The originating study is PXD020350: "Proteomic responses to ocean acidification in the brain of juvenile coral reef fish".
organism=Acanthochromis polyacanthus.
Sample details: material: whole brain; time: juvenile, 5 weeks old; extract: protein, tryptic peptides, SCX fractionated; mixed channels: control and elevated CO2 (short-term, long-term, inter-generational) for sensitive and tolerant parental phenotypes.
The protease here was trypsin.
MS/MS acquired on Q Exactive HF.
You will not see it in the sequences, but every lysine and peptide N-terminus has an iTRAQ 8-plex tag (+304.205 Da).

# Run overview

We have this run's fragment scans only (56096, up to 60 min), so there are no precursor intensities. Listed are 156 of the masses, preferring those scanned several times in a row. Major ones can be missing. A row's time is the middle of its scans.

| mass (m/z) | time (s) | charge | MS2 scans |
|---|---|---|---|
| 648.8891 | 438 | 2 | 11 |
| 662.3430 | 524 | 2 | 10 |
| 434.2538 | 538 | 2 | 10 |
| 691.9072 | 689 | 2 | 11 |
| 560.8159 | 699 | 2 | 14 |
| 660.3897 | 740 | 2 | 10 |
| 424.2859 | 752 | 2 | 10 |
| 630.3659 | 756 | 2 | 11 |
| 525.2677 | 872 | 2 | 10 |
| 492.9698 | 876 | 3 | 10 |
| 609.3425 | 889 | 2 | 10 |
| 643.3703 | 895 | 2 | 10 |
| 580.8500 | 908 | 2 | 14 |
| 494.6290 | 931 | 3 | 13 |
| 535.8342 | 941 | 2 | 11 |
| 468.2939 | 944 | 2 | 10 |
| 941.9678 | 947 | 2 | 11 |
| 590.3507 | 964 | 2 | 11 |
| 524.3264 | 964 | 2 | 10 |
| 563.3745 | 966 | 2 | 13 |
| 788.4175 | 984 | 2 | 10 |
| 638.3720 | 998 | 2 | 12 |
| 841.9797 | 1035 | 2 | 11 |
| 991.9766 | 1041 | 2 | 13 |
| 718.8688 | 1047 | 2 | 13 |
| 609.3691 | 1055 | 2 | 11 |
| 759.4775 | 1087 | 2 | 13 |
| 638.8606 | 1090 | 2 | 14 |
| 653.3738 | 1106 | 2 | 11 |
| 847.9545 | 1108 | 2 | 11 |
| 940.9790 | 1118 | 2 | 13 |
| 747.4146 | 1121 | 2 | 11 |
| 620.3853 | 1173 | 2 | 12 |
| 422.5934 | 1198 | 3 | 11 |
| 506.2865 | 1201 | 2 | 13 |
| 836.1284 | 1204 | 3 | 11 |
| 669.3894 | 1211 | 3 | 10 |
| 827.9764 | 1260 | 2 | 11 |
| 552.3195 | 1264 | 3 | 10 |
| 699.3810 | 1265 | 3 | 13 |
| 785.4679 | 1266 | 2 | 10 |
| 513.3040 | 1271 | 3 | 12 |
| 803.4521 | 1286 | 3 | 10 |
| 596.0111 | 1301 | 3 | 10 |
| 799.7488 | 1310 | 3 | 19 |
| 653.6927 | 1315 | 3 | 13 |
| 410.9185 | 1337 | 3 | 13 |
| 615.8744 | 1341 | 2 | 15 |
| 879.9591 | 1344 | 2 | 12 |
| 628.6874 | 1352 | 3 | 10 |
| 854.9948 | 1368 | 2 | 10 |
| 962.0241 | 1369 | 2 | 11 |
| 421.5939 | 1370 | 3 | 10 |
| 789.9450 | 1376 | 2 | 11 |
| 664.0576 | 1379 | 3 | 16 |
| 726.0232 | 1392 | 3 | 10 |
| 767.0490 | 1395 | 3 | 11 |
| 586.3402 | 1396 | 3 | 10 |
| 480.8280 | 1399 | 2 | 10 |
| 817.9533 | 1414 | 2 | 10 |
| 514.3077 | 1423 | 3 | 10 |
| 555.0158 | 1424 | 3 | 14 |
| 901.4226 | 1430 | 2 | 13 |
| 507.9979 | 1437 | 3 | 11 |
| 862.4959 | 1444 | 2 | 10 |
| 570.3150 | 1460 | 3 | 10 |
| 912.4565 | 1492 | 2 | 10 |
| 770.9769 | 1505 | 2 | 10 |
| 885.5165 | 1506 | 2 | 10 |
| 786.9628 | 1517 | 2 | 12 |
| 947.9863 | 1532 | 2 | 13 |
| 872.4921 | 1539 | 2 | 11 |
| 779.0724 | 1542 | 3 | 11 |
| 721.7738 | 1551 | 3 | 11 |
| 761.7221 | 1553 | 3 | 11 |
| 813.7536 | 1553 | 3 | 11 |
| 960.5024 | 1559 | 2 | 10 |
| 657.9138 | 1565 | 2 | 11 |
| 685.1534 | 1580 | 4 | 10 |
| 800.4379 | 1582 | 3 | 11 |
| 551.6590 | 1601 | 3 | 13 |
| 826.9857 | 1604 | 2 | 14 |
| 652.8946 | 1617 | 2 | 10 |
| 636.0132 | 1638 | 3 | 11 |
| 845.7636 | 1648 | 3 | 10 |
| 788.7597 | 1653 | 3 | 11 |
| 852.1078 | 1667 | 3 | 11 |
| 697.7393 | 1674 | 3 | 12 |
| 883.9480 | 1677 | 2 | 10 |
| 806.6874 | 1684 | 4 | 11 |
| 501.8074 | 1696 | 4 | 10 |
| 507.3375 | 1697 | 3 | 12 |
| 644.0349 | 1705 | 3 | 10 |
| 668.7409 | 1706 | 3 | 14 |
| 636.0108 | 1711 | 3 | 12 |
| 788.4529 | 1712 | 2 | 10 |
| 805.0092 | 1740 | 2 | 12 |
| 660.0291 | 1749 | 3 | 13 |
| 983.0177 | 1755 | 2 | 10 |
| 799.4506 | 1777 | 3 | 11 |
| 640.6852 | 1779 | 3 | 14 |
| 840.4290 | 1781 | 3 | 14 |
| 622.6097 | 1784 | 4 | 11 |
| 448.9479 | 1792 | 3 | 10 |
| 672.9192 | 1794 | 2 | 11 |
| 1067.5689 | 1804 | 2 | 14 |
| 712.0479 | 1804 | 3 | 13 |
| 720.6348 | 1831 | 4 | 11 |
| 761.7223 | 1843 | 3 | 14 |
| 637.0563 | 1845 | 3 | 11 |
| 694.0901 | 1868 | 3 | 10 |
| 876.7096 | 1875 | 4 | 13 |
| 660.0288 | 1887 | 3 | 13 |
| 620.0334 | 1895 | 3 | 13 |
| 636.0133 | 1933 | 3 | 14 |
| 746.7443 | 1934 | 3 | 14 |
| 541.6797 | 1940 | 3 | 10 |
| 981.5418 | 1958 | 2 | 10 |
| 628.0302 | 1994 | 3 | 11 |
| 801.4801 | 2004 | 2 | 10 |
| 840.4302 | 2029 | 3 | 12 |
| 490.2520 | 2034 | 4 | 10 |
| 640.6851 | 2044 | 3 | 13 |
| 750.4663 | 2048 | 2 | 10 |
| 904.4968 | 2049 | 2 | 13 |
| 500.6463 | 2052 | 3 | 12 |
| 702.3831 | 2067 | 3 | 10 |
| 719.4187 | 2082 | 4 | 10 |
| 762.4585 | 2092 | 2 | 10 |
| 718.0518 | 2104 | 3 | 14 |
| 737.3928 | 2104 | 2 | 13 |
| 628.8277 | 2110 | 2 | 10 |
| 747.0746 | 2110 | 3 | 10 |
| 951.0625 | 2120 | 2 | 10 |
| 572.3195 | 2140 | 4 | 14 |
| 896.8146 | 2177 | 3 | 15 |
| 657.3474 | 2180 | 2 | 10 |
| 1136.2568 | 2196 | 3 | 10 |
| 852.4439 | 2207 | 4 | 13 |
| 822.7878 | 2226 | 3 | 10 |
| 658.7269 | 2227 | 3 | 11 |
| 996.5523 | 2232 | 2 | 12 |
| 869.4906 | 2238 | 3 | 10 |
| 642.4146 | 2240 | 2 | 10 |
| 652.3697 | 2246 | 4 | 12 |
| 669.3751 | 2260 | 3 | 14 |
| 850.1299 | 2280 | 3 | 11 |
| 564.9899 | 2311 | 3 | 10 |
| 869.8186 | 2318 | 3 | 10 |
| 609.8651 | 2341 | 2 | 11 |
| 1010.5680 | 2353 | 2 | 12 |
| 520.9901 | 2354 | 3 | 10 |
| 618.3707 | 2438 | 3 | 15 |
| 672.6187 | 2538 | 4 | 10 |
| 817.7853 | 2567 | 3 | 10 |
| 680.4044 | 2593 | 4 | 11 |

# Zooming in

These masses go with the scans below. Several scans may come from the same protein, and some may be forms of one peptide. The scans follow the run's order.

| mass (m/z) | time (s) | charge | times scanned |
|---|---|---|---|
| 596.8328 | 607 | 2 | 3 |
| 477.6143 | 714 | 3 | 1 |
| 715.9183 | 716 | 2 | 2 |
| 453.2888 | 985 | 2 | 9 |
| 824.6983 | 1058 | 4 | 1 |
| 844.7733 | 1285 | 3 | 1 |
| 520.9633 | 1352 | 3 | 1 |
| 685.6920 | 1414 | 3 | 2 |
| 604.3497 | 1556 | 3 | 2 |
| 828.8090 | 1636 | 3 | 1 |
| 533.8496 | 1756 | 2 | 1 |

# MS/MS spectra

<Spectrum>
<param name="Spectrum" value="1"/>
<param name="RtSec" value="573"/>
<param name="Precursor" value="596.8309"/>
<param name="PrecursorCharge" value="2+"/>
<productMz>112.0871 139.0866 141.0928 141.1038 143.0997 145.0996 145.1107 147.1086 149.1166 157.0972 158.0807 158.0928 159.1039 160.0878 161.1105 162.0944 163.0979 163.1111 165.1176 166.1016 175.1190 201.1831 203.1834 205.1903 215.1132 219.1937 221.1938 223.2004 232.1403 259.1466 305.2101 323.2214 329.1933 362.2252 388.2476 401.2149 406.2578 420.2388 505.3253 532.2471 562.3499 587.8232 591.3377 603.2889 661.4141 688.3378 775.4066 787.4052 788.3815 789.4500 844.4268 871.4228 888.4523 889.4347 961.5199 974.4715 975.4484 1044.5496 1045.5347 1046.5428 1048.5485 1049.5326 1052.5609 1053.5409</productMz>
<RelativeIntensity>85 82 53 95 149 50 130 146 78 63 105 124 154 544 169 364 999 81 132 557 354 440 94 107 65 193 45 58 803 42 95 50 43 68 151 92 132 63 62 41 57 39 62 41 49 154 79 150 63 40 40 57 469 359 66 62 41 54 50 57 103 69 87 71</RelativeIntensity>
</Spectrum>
Peaks accounted for: 175.12 y1+ +R; 232.14 y2+ +G; 532.25 y5+ +QGD; 688.34 y7+ +GV; 787.41 y8+ +V; 406.26 b1+ +T; 505.33 b2+ +V; 562.35 b3+ +G; 661.41 b4+ +V; 961.52 b7+ +QGD; 158.09 y1-NH3+; 215.11 y2-NH3+; 587.82 parent-H2O++; 112.09 Imm-R-NH3; 305.21 intact tag
Candidate: TVGVQGDGR
Match probability: 99%
From: GMP synthase [glutamine-hydrolyzing] (A0A3Q1HD42)

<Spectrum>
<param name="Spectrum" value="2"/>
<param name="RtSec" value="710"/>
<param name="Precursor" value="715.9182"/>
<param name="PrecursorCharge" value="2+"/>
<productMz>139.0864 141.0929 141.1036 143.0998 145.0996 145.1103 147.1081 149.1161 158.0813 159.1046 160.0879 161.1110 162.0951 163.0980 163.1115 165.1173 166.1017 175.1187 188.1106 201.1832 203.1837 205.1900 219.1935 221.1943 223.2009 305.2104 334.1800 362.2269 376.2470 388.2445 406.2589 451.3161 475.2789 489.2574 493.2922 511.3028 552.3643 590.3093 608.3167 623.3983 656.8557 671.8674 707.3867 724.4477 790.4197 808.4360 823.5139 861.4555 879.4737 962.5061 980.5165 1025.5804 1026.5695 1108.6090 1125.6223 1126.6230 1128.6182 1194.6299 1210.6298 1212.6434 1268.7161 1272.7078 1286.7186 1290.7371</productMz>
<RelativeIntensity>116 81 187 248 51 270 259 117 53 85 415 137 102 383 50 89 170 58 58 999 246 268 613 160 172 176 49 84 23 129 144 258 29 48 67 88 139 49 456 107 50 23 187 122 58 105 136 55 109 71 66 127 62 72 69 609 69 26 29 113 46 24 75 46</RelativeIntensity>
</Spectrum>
Peaks accounted for: 451.32 y1+ +K; 552.36 y2+ +T; 623.40 y3+ +A; 724.45 y4+ +T; 823.51 y5+ +V; 1025.58 y7+ +SD; 406.26 b1+ +T; 493.29 b2+ +S; 608.32 b3+ +D; 707.39 b4+ +V; 808.44 b5+ +T; 879.47 b6+ +A; 980.52 b7+ +T; 475.28 b2-H2O+; 590.31 b3-H2O+; 790.42 b5-H2O+; 861.46 b6-H2O+; 962.51 b7-H2O+; 305.21 intact tag
Candidate: TSDVTATK
Match probability: 99%
From: RNA helicase (A0A3Q1G7I7)

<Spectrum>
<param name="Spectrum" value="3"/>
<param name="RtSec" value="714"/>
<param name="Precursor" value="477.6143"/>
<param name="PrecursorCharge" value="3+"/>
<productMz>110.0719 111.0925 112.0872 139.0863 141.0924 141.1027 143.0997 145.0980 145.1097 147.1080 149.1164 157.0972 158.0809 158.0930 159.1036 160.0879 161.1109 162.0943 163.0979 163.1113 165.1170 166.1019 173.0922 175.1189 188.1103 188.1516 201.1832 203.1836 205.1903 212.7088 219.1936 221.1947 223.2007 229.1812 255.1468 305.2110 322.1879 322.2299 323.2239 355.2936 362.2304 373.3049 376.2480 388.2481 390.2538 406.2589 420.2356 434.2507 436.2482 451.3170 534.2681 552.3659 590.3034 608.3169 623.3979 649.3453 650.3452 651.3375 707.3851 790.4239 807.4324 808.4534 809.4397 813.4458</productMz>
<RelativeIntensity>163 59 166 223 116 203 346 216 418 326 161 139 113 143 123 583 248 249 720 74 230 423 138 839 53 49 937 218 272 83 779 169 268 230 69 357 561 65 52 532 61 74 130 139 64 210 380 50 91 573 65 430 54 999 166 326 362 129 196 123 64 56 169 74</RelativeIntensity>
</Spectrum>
The same neutral mass as scan 2, at another charge and at about the same time. Recurring here: that scan's b1+, b3+, b4+, y1+, y2+ and y3+.
Peaks accounted for: 451.32 y1+ +K; 552.37 y2+ +T; 623.40 y3+ +A; 406.26 b1+ +T; 608.32 b3+ +SD; 707.39 b4+ +V; 590.30 b3-H2O+; 790.42 b5-H2O+; 305.21 intact tag
Candidate: TSDVTATK
Match probability: 99%
From: RNA helicase (A0A3Q1G7I7)

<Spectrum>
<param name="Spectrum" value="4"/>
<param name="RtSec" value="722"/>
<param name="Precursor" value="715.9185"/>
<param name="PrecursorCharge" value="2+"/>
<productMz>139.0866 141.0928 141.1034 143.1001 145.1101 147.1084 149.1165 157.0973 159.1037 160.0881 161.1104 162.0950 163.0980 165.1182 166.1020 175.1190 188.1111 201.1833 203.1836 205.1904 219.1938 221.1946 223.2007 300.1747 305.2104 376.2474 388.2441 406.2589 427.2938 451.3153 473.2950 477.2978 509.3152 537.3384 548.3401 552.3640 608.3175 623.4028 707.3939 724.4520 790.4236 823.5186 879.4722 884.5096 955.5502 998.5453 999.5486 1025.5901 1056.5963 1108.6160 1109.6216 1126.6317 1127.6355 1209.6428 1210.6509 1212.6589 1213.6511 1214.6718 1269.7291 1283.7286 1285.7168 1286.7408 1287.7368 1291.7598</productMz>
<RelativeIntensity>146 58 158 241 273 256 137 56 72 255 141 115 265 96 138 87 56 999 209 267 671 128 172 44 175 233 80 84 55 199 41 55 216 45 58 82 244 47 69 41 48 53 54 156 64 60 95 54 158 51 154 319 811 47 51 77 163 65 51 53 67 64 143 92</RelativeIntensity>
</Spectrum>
The same precursor as scan 2 and at about the same time. The peaks in common include that scan's b4+, b6+, y1+, y2+, y3+, y4+, y5+ and y7+.
Peaks accounted for: 451.32 y1+ +K; 552.36 y2+ +T; 623.40 y3+ +A; 724.45 y4+ +T; 823.52 y5+ +V; 1025.59 y7+ +SD; 406.26 b1+ +T; 608.32 b3+ +SD; 707.39 b4+ +V; 879.47 b6+ +TA; 790.42 b5-H2O+; 305.21 intact tag
Candidate: TSDVTATK
Match probability: 90%
From: RNA helicase (A0A3Q1G7I7)

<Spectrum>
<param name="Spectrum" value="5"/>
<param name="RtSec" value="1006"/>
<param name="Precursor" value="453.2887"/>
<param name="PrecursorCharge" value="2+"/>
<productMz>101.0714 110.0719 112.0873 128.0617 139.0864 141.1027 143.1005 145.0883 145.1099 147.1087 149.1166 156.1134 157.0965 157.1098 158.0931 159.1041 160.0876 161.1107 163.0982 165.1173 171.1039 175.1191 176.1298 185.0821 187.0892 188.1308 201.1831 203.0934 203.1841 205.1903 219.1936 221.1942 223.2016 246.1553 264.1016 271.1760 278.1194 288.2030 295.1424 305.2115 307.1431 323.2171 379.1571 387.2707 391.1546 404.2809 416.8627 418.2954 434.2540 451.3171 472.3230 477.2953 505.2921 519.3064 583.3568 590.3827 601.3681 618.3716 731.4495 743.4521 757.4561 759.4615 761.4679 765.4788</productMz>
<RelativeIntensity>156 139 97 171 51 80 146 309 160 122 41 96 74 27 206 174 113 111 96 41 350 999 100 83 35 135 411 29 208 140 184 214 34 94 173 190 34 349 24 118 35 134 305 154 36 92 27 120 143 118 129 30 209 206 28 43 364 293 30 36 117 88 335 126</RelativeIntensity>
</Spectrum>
Peaks accounted for: no assignments
Candidate: no reliable match

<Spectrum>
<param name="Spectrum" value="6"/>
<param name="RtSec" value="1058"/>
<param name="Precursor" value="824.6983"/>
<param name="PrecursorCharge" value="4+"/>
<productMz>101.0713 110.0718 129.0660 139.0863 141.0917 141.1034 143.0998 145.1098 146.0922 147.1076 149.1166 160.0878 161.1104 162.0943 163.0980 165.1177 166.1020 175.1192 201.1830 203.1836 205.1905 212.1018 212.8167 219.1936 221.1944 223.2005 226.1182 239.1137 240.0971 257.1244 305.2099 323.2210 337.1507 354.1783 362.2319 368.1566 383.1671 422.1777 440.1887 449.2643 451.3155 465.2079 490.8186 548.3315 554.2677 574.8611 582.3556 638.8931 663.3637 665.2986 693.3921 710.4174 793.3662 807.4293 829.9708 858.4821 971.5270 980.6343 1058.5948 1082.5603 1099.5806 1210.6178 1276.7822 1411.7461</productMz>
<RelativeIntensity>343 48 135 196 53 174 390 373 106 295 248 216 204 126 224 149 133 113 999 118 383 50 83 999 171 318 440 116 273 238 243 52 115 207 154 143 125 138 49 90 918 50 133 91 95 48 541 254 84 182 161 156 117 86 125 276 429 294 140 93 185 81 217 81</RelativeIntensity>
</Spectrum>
Peaks accounted for: 451.32 y1+ +K; 582.36 y2+ +M; 710.42 y3+ +Q; 971.53 y5+ +FN; 1099.58 y6+ +Q; 362.23 b1+ +G; 449.26 b2+ +S; 548.33 b3+ +V; 980.63 b4+ +K; 490.82 b4++; 574.86 b6++ +PA; 1276.78 b8+ +GA; 638.89 b8++; 829.97 b14++; 858.48 b15++ +G; 693.39 y3-NH3+; 807.43 y4-NH3+; 1082.56 y6-NH3+; 1210.62 y7-NH3+; 212.10 internal-PGG; 226.12 internal-PAG; 354.18 internal-PQQ; 383.17 internal-PGGGGG; 101.07 Imm-Q; 305.21 intact tag
Candidate: GSVKPAGAPGGGGGGPQQQQFNQMK
Match probability: 99%
From: RNA helicase (A0A3Q1G7I7)

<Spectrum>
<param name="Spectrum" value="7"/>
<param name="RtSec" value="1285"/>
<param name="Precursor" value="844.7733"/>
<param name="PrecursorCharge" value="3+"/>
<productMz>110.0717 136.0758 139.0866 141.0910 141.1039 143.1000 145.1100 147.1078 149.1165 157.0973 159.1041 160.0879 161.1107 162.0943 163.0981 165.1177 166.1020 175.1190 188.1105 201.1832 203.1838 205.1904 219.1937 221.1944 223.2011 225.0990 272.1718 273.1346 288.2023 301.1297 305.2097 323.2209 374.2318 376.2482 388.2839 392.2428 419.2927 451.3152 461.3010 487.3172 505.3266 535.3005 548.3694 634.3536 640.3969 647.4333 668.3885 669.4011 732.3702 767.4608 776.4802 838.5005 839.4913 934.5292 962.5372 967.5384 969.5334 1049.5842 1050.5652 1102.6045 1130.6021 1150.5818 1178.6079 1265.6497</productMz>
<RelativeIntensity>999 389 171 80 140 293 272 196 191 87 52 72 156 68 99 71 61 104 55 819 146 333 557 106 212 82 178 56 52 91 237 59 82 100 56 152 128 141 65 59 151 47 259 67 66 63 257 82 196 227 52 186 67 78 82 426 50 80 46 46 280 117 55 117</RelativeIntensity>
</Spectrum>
Peaks accounted for: 548.37 y2+ +KP; 647.43 y3+ +V; 776.48 y4+ +E; 962.54 y6+ +GE; 1049.58 y7+ +S; 1178.61 y8+ +E; 1265.65 y9+ +S; 392.24 b1+ +S; 505.33 b2+ +L; 668.39 b3+ +Y; 767.46 b4+ +V; 838.50 b5+ +A; 967.54 b6+ +E; 1130.60 b7+ +Y; 487.32 b2-H2O+; 640.40 a3+; 1102.60 a7+; 110.07 Imm-H; 136.08 Imm-Y; 305.21 intact tag
Candidate: SLYVAEYHSESGEEVKP
Match probability: 99%
From: RNA helicase (A0A3Q1G7I7)

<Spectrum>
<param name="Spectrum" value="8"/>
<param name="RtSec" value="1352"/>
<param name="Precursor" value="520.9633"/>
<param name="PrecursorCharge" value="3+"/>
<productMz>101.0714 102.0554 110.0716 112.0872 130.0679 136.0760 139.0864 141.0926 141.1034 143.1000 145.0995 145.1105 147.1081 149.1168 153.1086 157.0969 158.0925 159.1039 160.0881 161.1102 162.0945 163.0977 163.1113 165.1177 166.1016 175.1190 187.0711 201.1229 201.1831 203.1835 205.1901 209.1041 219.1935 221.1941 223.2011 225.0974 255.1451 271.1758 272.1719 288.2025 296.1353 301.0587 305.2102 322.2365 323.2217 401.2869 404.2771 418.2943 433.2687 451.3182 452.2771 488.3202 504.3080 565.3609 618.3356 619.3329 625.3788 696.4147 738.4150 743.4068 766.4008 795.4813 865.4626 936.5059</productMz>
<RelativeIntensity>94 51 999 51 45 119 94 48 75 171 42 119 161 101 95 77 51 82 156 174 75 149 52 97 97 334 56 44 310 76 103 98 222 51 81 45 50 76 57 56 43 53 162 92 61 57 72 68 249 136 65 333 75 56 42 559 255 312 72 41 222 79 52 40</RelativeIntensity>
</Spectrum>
Peaks accounted for: 175.12 y1+ +R; 288.20 y2+ +L; 401.29 y3+ +I; 488.32 y4+ +S; 625.38 y5+ +H; 696.41 y6+ +A; 795.48 y7+ +V; 433.27 b1+ +Q; 504.31 b2+ +A; 619.33 b3+ +D; 766.40 b4+ +F; 865.46 b5+ +V; 936.51 b6+ +A; 158.09 y1-NH3+; 271.18 y2-NH3+; 187.07 internal-AD; 201.12 internal-SI; 209.10 internal-AH; 225.10 internal-HS; 296.14 internal-AHS; 101.07 Imm-Q; 110.07 Imm-H; 112.09 Imm-R-NH3; 305.21 intact tag
Candidate: QADFVAHSILR
Match probability: 99%
From: GMP synthase [glutamine-hydrolyzing] (A0A3Q1HD42)

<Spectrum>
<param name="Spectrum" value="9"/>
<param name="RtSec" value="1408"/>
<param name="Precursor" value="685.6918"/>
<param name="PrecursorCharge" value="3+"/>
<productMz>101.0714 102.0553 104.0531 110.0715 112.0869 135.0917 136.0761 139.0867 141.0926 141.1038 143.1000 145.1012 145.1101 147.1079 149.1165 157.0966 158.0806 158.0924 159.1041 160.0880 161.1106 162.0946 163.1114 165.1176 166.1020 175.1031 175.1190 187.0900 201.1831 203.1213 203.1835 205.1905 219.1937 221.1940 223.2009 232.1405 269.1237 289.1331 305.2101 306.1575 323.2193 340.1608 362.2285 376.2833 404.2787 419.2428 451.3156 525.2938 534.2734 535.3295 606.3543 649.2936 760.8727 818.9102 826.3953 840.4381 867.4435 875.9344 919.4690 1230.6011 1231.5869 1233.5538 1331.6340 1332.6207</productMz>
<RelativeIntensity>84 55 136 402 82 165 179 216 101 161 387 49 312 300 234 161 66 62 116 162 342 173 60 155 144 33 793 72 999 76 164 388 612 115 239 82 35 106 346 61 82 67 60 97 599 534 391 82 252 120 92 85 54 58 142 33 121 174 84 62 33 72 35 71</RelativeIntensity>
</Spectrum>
Peaks accounted for: 175.12 y1+ +R; 306.16 y2+ +M; 419.24 y3+ +I; 534.27 y4+ +D; 649.29 y5+ +D; 760.87 y14++; 826.40 y15++ +M; 404.28 b1+ +V; 606.35 b3+ +MA; 818.91 b13++; 158.09 y1-NH3+; 289.13 y2-NH3+; 1331.63 y12-NH3+; 376.28 a1+; 104.05 Imm-M; 112.09 Imm-R-NH3; 305.21 intact tag
Candidate: VMATTGGTNLRDDIMR
Match probability: 99%
From: RNA helicase (A0A3Q1G7I7)

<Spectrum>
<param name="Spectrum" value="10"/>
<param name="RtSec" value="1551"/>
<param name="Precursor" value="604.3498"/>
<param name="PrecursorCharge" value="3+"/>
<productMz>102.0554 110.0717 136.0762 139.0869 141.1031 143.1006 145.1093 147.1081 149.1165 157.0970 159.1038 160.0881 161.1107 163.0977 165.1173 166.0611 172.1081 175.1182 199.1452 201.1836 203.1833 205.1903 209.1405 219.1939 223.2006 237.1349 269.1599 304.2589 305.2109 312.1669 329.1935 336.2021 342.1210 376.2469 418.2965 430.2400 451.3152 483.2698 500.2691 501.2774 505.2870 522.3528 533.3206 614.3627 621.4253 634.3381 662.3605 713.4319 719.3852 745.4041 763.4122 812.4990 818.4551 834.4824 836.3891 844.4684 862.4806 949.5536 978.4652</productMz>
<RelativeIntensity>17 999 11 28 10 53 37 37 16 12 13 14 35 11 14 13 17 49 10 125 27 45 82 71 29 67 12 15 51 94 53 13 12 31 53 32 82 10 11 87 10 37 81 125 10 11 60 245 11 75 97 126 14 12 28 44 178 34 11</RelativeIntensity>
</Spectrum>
Peaks accounted for: 175.12 y1+ +R; 329.19 y3+ +PG; 430.24 y4+ +T; 501.28 y5+ +A; 614.36 y6+ +I; 713.43 y7+ +V; 812.50 y8+ +V; 949.55 y9+ +H; 418.30 b1+ +L; 533.32 b2+ +D; 662.36 b3+ +E; 763.41 b4+ +T; 862.48 b5+ +V; 500.27 b6++ +H; 312.17 y3-NH3+; 483.27 y5-H2O+; 745.40 b4-H2O+; 844.47 b5-H2O+; 834.48 a5+; 199.15 internal-VV; 209.14 internal-VH-CO; 237.13 internal-VH; 336.20 internal-VHV; 102.06 Imm-E; 110.07 Imm-H; 305.21 intact tag
Candidate: LDETVHVVIATPGR
Match probability: 99%
From: RNA helicase (A0A3Q1G7I7)
Likely interfering peptide: AEESDAALLGHM(ox)MIVAK [z=4] - 451.32 y1+; 522.35 y2+; 621.43 y3+; 634.34 b3+; 836.39 b5+; 978.47 b7+

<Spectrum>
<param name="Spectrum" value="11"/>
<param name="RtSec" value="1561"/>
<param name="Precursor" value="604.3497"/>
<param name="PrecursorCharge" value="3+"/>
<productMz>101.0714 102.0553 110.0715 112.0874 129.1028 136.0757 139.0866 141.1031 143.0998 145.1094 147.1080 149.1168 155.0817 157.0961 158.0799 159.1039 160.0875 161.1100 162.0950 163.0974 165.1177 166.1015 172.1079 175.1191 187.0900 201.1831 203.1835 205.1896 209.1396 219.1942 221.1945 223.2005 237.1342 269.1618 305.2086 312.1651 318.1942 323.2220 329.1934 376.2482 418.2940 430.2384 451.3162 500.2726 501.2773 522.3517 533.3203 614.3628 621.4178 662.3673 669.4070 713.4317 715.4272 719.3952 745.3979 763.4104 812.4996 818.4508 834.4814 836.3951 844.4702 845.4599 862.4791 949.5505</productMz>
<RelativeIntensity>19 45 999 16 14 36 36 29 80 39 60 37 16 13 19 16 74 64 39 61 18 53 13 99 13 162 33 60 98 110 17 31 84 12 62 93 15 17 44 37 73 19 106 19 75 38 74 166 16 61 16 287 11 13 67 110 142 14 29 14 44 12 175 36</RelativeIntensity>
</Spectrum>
Same precursor as scan 10 and at about the same time. Shared peaks include that scan's y1+, y3+, y4+, y5+, y6+, y7+, y8+ and y9+.
Peaks accounted for: 175.12 y1+ +R; 329.19 y3+ +PG; 430.24 y4+ +T; 501.28 y5+ +A; 614.36 y6+ +I; 713.43 y7+ +V; 812.50 y8+ +V; 949.55 y9+ +H; 418.29 b1+ +L; 533.32 b2+ +D; 662.37 b3+ +E; 763.41 b4+ +T; 862.48 b5+ +V; 500.27 b6++ +H; 312.17 y3-NH3+; 745.40 b4-H2O+; 844.47 b5-H2O+; 834.48 a5+; 155.08 internal-PG; 209.14 internal-VH-CO; 237.13 internal-VH; 102.06 Imm-E; 110.07 Imm-H; 112.09 Imm-R-NH3
Candidate: LDETVHVVIATPGR
Match probability: 99%
From: RNA helicase (A0A3Q1G7I7)

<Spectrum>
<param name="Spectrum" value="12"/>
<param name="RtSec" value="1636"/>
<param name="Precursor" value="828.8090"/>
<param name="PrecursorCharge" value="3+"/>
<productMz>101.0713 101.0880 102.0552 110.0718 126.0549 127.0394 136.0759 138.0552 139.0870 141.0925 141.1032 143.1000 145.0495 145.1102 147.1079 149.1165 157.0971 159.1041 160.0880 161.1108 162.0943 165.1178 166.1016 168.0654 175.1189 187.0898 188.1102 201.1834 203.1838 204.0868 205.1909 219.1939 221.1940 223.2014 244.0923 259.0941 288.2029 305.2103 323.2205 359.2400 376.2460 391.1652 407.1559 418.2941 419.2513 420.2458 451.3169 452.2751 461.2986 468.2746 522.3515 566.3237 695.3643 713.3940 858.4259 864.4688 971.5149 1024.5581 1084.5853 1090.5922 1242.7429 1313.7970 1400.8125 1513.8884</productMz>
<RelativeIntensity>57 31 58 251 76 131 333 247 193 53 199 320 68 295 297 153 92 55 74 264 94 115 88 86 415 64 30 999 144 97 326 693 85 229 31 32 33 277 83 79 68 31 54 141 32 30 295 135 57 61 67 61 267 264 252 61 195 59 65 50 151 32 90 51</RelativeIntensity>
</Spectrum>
Peaks accounted for: 175.12 y1+ +R; 288.20 y2+ +I; 359.24 y3+ +A; 713.39 y6+ +PQE; 1242.74 y8+ +PK; 1400.81 y10+ +SA; 1513.89 y11+ +I; 452.28 b1+ +F; 566.32 b2+ +N; 695.36 b3+ +E; 858.43 b4+ +Y; 971.51 b5+ +I; 1084.59 b6+ +I; 1090.59 b14-NH3++; 407.16 internal-NEY; 101.07 Imm-Q; 102.06 Imm-E; 136.08 Imm-Y; 305.21 intact tag
Candidate: FNEYIISAPKPQEAIR
Match probability: 99%
From: Cysteine and histidine-rich domain-containing protein 1 (A0A3Q1G0H0)

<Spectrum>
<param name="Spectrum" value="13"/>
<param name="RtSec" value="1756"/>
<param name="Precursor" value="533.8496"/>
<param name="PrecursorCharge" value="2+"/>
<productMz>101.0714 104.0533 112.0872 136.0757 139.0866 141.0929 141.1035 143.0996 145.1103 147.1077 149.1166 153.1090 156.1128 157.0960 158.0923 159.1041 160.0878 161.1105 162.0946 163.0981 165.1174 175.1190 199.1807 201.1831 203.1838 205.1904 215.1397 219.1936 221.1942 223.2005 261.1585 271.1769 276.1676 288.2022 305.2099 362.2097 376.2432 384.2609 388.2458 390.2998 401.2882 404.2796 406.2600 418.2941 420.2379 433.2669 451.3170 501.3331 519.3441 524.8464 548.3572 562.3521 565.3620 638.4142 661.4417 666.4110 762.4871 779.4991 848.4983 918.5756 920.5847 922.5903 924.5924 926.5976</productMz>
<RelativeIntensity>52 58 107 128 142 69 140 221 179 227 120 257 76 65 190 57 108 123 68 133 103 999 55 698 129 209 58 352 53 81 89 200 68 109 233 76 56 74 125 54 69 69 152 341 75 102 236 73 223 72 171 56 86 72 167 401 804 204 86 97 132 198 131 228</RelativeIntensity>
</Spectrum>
Peaks accounted for: no assignments
Candidate: no reliable match

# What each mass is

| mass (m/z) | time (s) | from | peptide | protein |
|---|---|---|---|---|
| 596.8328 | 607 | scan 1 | TVGVQGDGR | GMP synthase [glutamine-hydrolyzing] (A0A3Q1HD42) |
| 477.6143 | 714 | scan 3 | TSDVTATK | RNA helicase (A0A3Q1G7I7) |
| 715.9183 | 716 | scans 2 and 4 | TSDVTATK | RNA helicase (A0A3Q1G7I7) |
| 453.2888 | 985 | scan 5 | unlabelled | - |
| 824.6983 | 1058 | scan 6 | GSVKPAGAPGGGGGGPQQQQFNQMK | RNA helicase (A0A3Q1G7I7) |
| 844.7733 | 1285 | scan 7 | SLYVAEYHSESGEEVKP | RNA helicase (A0A3Q1G7I7) |
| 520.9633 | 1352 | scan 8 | QADFVAHSILR | GMP synthase [glutamine-hydrolyzing] (A0A3Q1HD42) |
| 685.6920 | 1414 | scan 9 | VMATTGGTNLRDDIMR | RNA helicase (A0A3Q1G7I7) |
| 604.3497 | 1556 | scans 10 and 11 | LDETVHVVIATPGR | RNA helicase (A0A3Q1G7I7) |
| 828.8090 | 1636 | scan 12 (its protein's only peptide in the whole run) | FNEYIISAPKPQEAIR | Cysteine and histidine-rich domain-containing protein 1 (A0A3Q1G0H0) (rests on one peptide) |
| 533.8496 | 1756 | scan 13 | unlabelled | - |

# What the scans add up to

- Scans 1 and 8: 2 peptides of GMP synthase [glutamine-hydrolyzing] (A0A3Q1HD42). These scans cover residues 513-521 and 587-597 of its 690 residues.
- Scans 2, 3, 4, 6, 7, 9, 10 and 11: 5 peptides of RNA helicase (A0A3Q1G7I7). These scans cover residues 23-47, 86-93, 195-224 and 466-482 of its 482 residues.